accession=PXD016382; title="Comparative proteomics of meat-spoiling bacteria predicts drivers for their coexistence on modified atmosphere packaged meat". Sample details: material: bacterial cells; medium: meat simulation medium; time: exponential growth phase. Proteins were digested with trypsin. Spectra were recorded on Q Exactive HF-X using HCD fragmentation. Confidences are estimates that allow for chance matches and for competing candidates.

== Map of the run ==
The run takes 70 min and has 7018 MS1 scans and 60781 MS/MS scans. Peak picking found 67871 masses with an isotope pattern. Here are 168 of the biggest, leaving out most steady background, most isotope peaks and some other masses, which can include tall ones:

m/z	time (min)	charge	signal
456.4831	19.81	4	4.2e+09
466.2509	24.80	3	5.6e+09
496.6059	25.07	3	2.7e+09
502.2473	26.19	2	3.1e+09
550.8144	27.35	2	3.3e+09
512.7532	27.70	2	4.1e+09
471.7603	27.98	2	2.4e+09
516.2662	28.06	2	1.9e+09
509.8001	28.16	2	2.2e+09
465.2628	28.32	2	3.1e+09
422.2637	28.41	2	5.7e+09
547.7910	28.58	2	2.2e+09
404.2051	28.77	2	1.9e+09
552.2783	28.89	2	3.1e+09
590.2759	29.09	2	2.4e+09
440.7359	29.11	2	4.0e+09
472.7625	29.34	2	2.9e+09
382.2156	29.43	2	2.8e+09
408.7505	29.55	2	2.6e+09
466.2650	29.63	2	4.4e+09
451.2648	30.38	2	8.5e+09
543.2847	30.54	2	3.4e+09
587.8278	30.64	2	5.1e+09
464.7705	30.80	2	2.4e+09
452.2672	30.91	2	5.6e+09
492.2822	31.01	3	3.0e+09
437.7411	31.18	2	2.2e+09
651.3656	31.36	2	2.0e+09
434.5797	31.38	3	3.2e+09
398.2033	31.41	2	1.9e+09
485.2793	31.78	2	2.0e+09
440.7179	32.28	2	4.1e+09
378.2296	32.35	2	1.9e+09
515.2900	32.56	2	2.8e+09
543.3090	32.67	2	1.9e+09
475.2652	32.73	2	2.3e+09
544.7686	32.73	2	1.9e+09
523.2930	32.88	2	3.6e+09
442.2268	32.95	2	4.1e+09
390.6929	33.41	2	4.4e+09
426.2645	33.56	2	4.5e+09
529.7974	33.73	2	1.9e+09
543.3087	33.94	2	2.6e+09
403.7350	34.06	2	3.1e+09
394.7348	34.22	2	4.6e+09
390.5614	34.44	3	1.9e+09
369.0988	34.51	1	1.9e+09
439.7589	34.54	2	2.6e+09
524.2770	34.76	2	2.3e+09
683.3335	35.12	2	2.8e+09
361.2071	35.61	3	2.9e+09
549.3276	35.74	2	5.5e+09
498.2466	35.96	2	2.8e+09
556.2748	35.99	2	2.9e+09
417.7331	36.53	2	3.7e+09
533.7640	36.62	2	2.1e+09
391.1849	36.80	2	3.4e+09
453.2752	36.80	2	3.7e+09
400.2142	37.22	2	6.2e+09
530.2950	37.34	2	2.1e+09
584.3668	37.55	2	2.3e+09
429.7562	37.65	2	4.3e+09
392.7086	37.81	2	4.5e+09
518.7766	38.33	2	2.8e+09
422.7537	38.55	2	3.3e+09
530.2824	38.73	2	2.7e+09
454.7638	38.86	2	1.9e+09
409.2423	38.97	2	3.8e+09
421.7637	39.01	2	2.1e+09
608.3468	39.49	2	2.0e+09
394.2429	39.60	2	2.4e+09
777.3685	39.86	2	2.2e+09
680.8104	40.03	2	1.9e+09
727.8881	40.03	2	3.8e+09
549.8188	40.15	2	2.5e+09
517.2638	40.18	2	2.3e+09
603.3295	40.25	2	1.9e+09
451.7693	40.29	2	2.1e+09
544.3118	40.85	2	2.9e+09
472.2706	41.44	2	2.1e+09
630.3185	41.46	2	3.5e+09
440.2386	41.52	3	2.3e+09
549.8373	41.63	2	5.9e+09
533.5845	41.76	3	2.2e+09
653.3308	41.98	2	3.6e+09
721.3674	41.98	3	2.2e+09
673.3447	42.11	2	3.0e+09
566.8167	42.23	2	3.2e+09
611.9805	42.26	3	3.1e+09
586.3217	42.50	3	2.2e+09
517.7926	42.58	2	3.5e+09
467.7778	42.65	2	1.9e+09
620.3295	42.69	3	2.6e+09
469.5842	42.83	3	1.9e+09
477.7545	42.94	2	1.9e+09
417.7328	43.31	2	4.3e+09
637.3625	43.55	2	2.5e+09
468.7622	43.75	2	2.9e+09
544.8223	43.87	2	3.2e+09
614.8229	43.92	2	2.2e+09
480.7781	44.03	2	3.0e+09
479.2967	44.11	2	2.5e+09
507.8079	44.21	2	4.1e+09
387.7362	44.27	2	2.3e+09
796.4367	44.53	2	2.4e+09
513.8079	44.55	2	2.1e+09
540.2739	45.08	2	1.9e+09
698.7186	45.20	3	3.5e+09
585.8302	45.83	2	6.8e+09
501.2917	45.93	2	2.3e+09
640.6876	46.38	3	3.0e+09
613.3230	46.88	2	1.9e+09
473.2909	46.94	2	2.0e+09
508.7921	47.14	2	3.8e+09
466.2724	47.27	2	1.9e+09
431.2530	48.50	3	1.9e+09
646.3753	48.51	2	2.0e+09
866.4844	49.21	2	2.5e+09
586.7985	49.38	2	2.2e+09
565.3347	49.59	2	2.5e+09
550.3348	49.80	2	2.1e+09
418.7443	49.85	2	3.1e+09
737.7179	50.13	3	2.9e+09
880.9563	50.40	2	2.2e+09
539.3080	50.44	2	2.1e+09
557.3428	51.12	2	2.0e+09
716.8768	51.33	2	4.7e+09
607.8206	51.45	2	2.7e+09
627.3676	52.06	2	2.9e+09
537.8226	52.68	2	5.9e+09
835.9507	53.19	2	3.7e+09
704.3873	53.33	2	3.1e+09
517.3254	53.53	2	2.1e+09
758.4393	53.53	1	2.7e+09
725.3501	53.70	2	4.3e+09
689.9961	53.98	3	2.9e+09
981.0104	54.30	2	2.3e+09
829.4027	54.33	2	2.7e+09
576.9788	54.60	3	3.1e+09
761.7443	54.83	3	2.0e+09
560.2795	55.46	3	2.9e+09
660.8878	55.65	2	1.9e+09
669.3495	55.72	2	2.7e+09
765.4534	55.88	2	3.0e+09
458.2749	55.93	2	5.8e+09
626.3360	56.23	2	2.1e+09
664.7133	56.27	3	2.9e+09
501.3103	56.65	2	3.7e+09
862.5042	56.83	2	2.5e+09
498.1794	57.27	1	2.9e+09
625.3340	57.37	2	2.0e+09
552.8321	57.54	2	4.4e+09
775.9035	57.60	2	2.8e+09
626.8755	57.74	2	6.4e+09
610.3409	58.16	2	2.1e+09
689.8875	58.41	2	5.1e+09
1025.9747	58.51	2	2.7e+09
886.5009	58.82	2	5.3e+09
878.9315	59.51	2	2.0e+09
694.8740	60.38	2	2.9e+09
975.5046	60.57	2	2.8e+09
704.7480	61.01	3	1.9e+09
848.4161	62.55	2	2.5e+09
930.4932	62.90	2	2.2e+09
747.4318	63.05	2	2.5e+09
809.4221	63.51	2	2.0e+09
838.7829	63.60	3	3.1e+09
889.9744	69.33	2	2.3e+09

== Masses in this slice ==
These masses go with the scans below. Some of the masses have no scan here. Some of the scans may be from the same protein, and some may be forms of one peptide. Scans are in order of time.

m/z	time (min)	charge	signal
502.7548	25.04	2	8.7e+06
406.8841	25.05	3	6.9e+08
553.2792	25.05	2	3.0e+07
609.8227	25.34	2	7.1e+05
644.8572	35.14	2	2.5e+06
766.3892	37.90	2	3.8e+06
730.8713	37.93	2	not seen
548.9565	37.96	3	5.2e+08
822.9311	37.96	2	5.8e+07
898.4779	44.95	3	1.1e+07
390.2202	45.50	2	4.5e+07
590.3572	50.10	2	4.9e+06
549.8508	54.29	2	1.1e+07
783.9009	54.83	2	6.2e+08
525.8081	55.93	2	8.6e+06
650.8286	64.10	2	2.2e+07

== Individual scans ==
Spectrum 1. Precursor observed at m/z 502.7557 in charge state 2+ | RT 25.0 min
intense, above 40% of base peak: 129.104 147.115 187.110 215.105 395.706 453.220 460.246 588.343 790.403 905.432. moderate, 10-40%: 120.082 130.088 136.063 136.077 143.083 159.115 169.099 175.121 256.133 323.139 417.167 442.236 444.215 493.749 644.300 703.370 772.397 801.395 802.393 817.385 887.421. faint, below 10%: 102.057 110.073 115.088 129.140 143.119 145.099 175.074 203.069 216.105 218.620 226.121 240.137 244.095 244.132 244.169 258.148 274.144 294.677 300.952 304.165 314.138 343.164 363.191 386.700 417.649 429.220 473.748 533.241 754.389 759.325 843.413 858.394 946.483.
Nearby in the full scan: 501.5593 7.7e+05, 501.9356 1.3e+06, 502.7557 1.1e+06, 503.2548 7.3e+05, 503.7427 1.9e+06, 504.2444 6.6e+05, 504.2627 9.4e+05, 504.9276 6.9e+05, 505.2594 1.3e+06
Peak labels: E immonium at 102.057; y1-H2O at 129.104; y1-NH3 at 130.088; y1 at 147.115; internal DS-CO at 175.074; a2 at 187.110; internal DS at 203.069; b2 at 215.105; internal DK at 244.132; y2-H2O at 258.148; a3 at 274.144; y5^2 at 294.677; internal PSE at 314.138; y3 at 363.191; y7-H2O^2 at 386.700; y7^2 at 395.706; b4 at 417.167; y4-H2O at 442.236; y8-H2O^2 at 444.215; y8^2 at 453.220; y4 at 460.246; p-H2O^2 at 493.749; y5 at 588.343; y6 at 703.370; y7-H2O at 772.397; y7 at 790.403; b8 at 858.394; y8-H2O at 887.421; y8 at 905.432
Candidate peptides:
  VDSDKPSEK [near certain]

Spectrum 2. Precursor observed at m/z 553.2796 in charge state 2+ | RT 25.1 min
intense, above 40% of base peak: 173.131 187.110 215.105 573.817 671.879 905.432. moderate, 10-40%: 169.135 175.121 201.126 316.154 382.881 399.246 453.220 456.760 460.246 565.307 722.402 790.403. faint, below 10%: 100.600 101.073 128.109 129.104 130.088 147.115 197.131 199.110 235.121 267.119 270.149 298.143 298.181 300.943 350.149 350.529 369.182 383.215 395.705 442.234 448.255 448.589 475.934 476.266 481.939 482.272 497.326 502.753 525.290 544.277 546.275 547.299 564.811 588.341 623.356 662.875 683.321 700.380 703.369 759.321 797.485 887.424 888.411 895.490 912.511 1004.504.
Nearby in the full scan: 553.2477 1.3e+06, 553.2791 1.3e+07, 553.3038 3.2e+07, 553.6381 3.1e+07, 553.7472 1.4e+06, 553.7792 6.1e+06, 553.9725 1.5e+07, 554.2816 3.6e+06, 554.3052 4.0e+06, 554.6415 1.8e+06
Against scan 1, the neutral mass is about 101.05 Da heavier. The two peak together, so the shorter may have broken off the longer in the ion source. The peaks in common include scan 1's y1, y4, y5, y6, y7, y7^2, y8 and y8^2. Moved by the same mass: scan 1's b2 to 316.154 (b3 here).
Peak labels: y1-H2O at 129.104; y1-NH3 at 130.088; y1 at 147.115; a2 at 173.131; b2 at 201.126; b3-H2O at 298.143; b3 at 316.154; y7^2 at 395.705; y4-H2O at 442.234; y8^2 at 453.220; y4 at 460.246; y9^2 at 502.753; p-H2O^2 at 544.277; y5 at 588.341; y6 at 703.369; y7 at 790.403; y8-H2O at 887.424; y8-NH3 at 888.411; y8 at 905.432; y9 at 1004.504
Candidate peptides:
  TVDSDKPSEK [near certain]

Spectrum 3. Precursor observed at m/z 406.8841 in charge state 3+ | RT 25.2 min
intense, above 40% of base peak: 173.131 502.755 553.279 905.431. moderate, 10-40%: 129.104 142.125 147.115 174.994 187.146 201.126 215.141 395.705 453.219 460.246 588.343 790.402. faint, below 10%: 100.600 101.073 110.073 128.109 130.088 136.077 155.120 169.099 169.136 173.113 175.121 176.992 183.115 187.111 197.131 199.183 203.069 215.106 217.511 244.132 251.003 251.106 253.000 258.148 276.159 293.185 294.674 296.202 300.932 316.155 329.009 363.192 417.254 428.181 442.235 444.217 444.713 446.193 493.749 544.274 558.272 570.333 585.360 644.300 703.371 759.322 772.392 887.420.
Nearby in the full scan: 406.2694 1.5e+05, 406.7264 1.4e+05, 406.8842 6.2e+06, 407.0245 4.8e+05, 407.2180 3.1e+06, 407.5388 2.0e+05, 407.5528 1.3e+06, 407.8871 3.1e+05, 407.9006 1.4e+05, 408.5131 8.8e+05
Compared with scan 2, the neutral mass is about 113.09 Da heavier. The two peak together, so the shorter may have broken off the longer in the ion source. Recurring here: that scan's y4, y5, y6, y7, y7^2, y8, y8^2 and y9^2.
Peak labels: y1-H2O at 129.104; y1-NH3 at 130.088; y1 at 147.115; internal TV-CO at 173.131; internal TV-H2O at 183.115; internal VD-CO at 187.111; a2 at 187.146; b2-H2O at 197.131; internal TV at 201.126; internal DS at 203.069; internal VD at 215.106; b2 at 215.141; internal DK at 244.132; y2-H2O at 258.148; y2 at 276.159; y5^2 at 294.674; b3-H2O at 296.202; internal TVD at 316.155; y3 at 363.192; y7^2 at 395.705; y4-H2O at 442.235; y8-H2O^2 at 444.217; internal DSDK at 446.193; y8^2 at 453.219; y4 at 460.246; y9-H2O^2 at 493.749; y9^2 at 502.755; y10-H2O^2 at 544.274; y10^2 at 553.279; y5-H2O at 570.333; y5 at 588.343; y6 at 703.371; y7-H2O at 772.392; y7 at 790.402; y8-H2O at 887.420; y8 at 905.431
Candidate peptides:
  ITVDSDKPSEK [near certain]

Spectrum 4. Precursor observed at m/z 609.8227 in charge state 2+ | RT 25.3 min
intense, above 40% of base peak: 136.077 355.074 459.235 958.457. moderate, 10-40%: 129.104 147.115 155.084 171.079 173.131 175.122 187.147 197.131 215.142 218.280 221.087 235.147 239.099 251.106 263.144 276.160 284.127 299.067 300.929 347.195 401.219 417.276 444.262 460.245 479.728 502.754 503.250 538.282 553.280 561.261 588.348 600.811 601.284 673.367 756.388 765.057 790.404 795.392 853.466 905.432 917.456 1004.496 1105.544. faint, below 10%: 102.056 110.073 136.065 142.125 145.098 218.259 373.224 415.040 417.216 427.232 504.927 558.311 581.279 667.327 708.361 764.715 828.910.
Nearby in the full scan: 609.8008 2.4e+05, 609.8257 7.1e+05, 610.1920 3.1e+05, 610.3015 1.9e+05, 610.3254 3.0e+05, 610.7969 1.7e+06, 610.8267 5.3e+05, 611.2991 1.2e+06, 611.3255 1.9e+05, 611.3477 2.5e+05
The same neutral mass as scan 3, in a different charge state and at about the same time. The peaks in common include scan 3's y1, y2, y4, y5, y7, y8, y9^2 and y10^2.
Peak labels: E immonium at 102.056; y1-H2O at 129.104; y1 at 147.115; a2 at 187.147; b2-H2O at 197.131; b2 at 215.142; y2 at 276.160; y4 at 460.245; y9^2 at 502.754; y10^2 at 553.280; y5 at 588.348; p-H2O^2 at 600.811; y7 at 790.404; y8 at 905.432; y9 at 1004.496; y10 at 1105.544
Candidate peptides:
  ITVDSDKPSEK [near certain]

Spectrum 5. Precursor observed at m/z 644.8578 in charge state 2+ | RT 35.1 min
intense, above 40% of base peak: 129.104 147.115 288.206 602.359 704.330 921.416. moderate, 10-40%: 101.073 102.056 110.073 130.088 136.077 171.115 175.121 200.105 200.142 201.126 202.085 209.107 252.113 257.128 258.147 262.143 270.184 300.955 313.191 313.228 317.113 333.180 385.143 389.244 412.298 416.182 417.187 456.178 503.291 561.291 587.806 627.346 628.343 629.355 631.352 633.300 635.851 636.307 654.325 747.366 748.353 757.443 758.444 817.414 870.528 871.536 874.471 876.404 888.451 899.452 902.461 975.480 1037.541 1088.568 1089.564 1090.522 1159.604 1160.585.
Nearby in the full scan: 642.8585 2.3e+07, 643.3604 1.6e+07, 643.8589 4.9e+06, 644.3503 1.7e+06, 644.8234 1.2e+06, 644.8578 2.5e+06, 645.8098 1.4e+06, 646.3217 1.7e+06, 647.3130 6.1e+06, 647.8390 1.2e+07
Peak labels: E immonium at 102.056; y1-H2O at 129.104; y1-NH3 at 130.088; y1 at 147.115; b2 at 200.142; y2-H2O at 258.147; b3 at 313.228; y3 at 389.244; b4 at 412.298; y5 at 561.291; y7 at 747.366; y8 at 876.404; b9 at 899.452; y9 at 975.480; y10 at 1088.568; y10 iso1 at 1089.564; y11 at 1159.604
Candidate peptides:
  KALVEADGDLEK as its M+1 isotope [very likely]

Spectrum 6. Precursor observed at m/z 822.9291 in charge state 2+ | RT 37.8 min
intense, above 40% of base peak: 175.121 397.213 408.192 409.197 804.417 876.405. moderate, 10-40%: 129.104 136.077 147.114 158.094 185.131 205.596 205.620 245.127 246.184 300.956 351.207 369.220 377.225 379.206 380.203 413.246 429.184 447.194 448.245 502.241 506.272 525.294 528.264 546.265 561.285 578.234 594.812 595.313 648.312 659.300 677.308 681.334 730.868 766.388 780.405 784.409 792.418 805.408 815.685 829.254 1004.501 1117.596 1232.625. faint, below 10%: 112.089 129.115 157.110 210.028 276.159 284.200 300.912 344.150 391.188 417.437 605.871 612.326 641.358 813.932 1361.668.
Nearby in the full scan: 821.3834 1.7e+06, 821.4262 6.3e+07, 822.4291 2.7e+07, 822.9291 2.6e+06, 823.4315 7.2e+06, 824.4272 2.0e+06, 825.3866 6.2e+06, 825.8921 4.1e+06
Peak labels: y1-H2O at 129.104; y1 at 147.114; b2 at 185.131; y2 at 276.159; b3 at 284.200; internal VED at 344.150; b4 at 413.246; y4 at 448.245; b6 at 641.358; y12^2 at 681.334; y13^2 at 730.868; y14^2 at 766.388; p-H2O^2 at 813.932; y8 at 876.405; y9 at 1004.501; y10 at 1117.596; y11 at 1232.625; y12 at 1361.668
Candidate peptides:
  IAVEDLKPSEDATEK [near certain]

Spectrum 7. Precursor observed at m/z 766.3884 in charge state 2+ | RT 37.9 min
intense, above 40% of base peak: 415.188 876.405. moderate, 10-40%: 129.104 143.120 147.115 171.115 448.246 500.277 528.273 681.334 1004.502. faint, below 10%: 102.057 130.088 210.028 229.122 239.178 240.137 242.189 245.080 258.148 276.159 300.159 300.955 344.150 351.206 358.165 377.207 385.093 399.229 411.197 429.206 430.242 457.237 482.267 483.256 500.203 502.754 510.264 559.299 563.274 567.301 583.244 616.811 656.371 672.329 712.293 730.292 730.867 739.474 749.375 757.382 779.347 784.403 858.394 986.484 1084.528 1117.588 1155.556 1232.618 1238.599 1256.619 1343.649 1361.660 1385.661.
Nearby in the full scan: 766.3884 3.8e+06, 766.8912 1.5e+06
Relative to scan 6, the neutral mass is about 113.08 Da lighter. Recurring here: that scan's y4, y8, y9, y10, y11, y12, y12^2 and y13^2. Shifted by that mass: scan 6's b3 to 171.115 (b2 here), b4 to 300.159 (b3 here), b6 to 528.273 (b5 here).
Peak labels: E immonium at 102.057; y1-H2O at 129.104; y1-NH3 at 130.088; a2 at 143.120; y1 at 147.115; b2 at 171.115; internal VE at 229.122; internal LK at 242.189; internal ED at 245.080; y2-H2O at 258.148; y2 at 276.159; b3 at 300.159; internal VED at 344.150; internal EDL at 358.165; y3 at 377.207; b4 at 415.188; y4 at 448.246; internal VEDL at 457.237; internal PSEDA at 500.203; a5 at 500.277; y9^2 at 502.754; b5-H2O at 510.264; b5 at 528.273; y10^2 at 559.299; y5 at 563.274; y11^2 at 616.811; b6 at 656.371; y12-H2O^2 at 672.329; y12^2 at 681.334; y13^2 at 730.867; p-H2O^2 at 757.382; y7 at 779.347; y8-H2O at 858.394; y8 at 876.405; y9-H2O at 986.484; y9 at 1004.502; b10 at 1084.528; y10 at 1117.588; y11 at 1232.618; b12-H2O at 1238.599; b12 at 1256.619; y12-H2O at 1343.649; y12 at 1361.660; b13 at 1385.661
Candidate peptides:
  AVEDLKPSEDATEK [near certain]

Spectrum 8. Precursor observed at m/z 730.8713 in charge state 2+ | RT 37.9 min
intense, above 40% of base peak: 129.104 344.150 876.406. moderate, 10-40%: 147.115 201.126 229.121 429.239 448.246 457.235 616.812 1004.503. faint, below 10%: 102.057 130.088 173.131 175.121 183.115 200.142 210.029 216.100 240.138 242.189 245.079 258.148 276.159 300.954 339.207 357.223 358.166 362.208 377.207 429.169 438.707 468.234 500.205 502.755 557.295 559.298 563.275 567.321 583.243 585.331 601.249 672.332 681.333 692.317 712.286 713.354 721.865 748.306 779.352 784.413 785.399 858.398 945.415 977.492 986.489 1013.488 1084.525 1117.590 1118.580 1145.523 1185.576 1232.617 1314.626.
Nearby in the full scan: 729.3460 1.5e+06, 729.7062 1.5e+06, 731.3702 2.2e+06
Relative to scan 7, the neutral mass is about 71.03 Da lighter. Shared peaks include that scan's y8, y9, y9^2, y10, y10^2, y11, y11^2 and y12^2. Moved by the same mass: that scan's b3 to 229.121 (b2 here), b4 to 344.150 (b3 here), b5 to 457.235 (b4 here), b6 to 585.331 (b5 here), b10 to 1013.488 (b9 here).
Peak labels: E immonium at 102.057; y1-H2O at 129.104; y1-NH3 at 130.088; y1 at 147.115; a2 at 201.126; b2 at 229.121; internal LK at 242.189; internal ED at 245.079; y2-H2O at 258.148; y2 at 276.159; b3 at 344.150; internal EDL at 358.166; y3 at 377.207; internal PSED at 429.169; a4 at 429.239; y8^2 at 438.707; y4 at 448.246; b4 at 457.235; internal PSEDA at 500.205; y9^2 at 502.755; y10^2 at 559.298; y5 at 563.275; b5-H2O at 567.321; b5 at 585.331; y11^2 at 616.812; y12-H2O^2 at 672.332; y12^2 at 681.333; y6 at 692.317; p-H2O^2 at 721.865; y7 at 779.352; y8-H2O at 858.398; y8 at 876.406; y9-H2O at 986.489; y9 at 1004.503; b9 at 1013.488; b10 at 1084.525; y10 at 1117.590; b11 at 1185.576; y11 at 1232.617; b12 at 1314.626
Candidate peptides:
  VEDLKPSEDATEK [near certain]

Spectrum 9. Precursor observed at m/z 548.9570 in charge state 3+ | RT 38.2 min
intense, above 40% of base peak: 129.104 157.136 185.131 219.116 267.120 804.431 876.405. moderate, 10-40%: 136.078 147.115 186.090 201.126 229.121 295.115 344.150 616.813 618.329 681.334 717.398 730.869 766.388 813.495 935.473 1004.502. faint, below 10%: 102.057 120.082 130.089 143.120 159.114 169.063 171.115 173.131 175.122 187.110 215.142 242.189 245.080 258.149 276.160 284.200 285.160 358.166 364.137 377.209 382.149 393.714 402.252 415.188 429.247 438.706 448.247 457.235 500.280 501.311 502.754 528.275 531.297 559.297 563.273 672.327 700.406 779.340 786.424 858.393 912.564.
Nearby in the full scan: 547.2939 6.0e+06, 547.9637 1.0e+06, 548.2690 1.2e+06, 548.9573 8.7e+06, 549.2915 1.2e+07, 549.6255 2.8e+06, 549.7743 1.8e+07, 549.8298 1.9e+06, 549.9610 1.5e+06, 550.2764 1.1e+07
Same neutral mass as scan 6, at another charge and at about the same time. The peaks in common include that scan's y1, y2, y4, y8, y9, y12^2, y13^2 and y14^2.
Peak labels: E immonium at 102.057; y1-H2O at 129.104; y1-NH3 at 130.089; y1 at 147.115; a2 at 157.136; b2 at 185.131; y2-H2O at 258.149; y2 at 276.160; b3 at 284.200; internal VED at 344.150; internal EDL at 358.166; y3 at 377.209; internal AVED at 415.188; y8^2 at 438.706; y4 at 448.247; internal VEDL at 457.235; a5 at 500.280; y9^2 at 502.754; b5 at 528.275; y10^2 at 559.297; y5 at 563.273; y11^2 at 616.813; y12-H2O^2 at 672.327; y12^2 at 681.334; y13^2 at 730.869; y14^2 at 766.388; y8-H2O at 858.393; y8 at 876.405; y9 at 1004.502
Candidate peptides:
  IAVEDLKPSEDATEK [near certain]
Looks chimeric with: YMSVSEINR (2+, m/z 549.77): y1 at 175.122; b2 at 295.115; b3 at 382.149; y3 at 402.252; y4 at 531.297; y5 at 618.329; y6 at 717.398; y7 at 804.431; y8 at 935.473

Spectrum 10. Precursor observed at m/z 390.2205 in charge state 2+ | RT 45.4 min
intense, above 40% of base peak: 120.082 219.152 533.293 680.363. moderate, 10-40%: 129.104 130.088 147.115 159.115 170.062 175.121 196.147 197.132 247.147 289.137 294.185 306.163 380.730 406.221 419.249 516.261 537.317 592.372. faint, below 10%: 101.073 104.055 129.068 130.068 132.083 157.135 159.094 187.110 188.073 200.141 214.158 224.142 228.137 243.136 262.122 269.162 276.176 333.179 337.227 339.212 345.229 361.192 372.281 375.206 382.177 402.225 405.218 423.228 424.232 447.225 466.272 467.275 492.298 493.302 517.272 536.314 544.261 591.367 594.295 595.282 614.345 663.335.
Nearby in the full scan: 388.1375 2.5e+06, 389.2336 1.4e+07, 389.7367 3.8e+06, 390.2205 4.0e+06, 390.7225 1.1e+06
Peak labels: M immonium at 104.055; y1-H2O at 129.104; y1-NH3 at 130.088; y1 at 147.115; a2 at 157.135; a3 at 214.158; b3-H2O at 224.142; y5-NH3^2 at 289.137; b5 at 517.272; y5 at 594.295
Candidate peptides:
  IAGM[Oxidation]KDK as its M+1 isotope [long shot]
  VSIEGFK [long shot]

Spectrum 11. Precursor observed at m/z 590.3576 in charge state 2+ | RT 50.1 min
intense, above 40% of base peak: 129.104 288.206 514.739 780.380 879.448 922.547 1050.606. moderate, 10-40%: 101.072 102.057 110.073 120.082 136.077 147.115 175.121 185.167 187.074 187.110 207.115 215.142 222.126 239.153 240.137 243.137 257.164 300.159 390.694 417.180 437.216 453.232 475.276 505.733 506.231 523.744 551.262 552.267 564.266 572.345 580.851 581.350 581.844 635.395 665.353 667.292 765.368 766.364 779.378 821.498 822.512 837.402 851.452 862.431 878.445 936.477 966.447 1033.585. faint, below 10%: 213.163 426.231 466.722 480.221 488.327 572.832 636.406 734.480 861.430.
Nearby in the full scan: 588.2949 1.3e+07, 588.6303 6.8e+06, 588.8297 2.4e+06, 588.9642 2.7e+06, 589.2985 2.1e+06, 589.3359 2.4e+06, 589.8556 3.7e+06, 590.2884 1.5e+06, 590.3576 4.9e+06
Peak labels: Q immonium at 101.072; F immonium at 120.082; y1 at 175.121; b2-H2O at 239.153; b2-NH3 at 240.137; b2 at 257.164; y2 at 288.206; y4 at 488.327; p-H2O^2 at 580.851; p-H2O^2 iso1 at 581.350; y5 at 635.395; y7 at 821.498; y8 at 922.547; y9-NH3 at 1033.585; y9 at 1050.606
Candidate peptides:
  KQTSVFSLLR as its M+1 isotope [near certain]

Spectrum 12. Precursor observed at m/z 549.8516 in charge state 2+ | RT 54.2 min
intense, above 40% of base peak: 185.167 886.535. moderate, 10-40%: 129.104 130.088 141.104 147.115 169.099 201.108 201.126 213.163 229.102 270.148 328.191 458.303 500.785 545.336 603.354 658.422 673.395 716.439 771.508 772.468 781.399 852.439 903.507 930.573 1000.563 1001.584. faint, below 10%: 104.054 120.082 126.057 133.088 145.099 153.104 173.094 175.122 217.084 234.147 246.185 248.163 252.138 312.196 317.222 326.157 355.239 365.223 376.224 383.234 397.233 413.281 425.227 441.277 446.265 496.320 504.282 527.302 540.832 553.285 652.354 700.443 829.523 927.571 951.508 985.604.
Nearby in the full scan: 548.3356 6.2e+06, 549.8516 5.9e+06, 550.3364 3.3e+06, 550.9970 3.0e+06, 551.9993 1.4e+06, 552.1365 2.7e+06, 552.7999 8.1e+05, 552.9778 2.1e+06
Peak labels: y1-H2O at 129.104; y1-NH3 at 130.088; y1 at 147.115; a2 at 185.167; internal IS at 201.126; b2 at 213.163; y2 at 248.163; internal PLT at 312.196; b3 at 328.191; a4 at 413.281; b4 at 441.277; y4 at 458.303; y5 at 545.336; y6 at 658.422; y7 at 771.508; y8 at 886.535; y9 at 985.604
Candidate peptides:
  LVDIISPLTK [near certain]

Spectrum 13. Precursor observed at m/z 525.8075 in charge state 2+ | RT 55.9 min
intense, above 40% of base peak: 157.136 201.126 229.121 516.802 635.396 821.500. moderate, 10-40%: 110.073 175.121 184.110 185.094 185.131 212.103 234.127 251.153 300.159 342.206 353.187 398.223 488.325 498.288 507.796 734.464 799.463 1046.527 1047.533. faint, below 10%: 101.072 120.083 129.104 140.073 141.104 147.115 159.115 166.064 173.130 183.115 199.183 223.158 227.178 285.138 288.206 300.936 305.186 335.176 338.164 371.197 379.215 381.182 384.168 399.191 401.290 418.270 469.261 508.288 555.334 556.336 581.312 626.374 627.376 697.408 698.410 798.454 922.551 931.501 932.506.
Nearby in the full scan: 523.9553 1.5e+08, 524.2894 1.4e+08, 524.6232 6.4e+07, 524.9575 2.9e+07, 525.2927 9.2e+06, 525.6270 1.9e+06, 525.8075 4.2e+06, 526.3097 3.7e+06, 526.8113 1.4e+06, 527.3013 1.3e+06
Peak labels: a1 at 101.072; F immonium at 120.083; y1 at 175.121; b2-H2O at 212.103; y2 at 288.206; b4-NH3 at 399.191; y3 at 401.290; y4 at 488.325; p-H2O^2 at 516.802; y5 at 635.396; y6 at 734.464; y7 at 821.500; y8 at 922.551
Candidate peptides:
  QTSVFSLLR [near certain]

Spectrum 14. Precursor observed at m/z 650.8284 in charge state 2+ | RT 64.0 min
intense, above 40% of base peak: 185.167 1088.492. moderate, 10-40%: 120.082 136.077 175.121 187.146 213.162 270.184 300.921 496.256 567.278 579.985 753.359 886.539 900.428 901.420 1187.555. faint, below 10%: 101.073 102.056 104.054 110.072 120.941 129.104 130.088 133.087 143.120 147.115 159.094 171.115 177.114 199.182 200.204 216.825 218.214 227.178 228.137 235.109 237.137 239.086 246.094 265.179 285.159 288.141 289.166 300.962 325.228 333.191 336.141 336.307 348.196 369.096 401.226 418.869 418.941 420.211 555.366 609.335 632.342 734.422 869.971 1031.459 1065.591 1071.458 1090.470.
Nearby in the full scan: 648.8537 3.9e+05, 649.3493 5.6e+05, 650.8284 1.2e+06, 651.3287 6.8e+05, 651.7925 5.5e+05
Peak labels: M immonium at 104.054; F immonium at 120.082; W immonium at 159.094; y1 at 175.121; a2 at 185.167; b2 at 213.162; internal MN at 246.094; b3 at 270.184; internal VGM at 288.141; y2 at 289.166; internal GMF at 336.141; b4 at 401.226; y3 at 420.211; y4 at 567.278; y5 at 753.359; y6 at 900.428; y8-NH3 at 1071.458; y8 at 1088.492; y9 at 1187.555
Candidate peptides:
  IVGMFWFMNR [near certain]

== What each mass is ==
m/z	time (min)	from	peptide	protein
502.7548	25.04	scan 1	VDSDKPSEK	yajC
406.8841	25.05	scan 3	ITVDSDKPSEK	yajC
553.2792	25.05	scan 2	TVDSDKPSEK	yajC
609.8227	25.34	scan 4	ITVDSDKPSEK	yajC
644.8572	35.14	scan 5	KALVEADGDLEK as its M+1 isotope	tsf
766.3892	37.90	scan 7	AVEDLKPSEDATEK	yajC
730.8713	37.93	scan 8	VEDLKPSEDATEK	yajC
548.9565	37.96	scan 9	IAVEDLKPSEDATEK	yajC
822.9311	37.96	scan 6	IAVEDLKPSEDATEK	yajC
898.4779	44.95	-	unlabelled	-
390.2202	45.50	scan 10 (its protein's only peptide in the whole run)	IAGM[Oxidation]KDK as its M+1 isotope (only a guess)	pstB, if the peptide is right (rests on one peptide)
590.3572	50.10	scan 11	KQTSVFSLLR as its M+1 isotope	mprF
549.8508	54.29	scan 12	LVDIISPLTK	mprF
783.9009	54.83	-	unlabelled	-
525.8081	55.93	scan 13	QTSVFSLLR	mprF
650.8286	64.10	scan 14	IVGMFWFMNR	yajC

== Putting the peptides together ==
- Scans 1, 2, 3, 4, 6, 7, 8, 9 and 14: 7 peptides of Preprotein translocase subunit YajC (yajC, A0AB35FX88). These scans cover residues 12-21 and 93-118 of its 118 residues.
- Scans 11, 12 and 13: 3 peptides of Phosphatidylglycerol lysyltransferase (mprF, A0AB35FY52). These scans cover residues 74-83 and 188-197 of its 343 residues.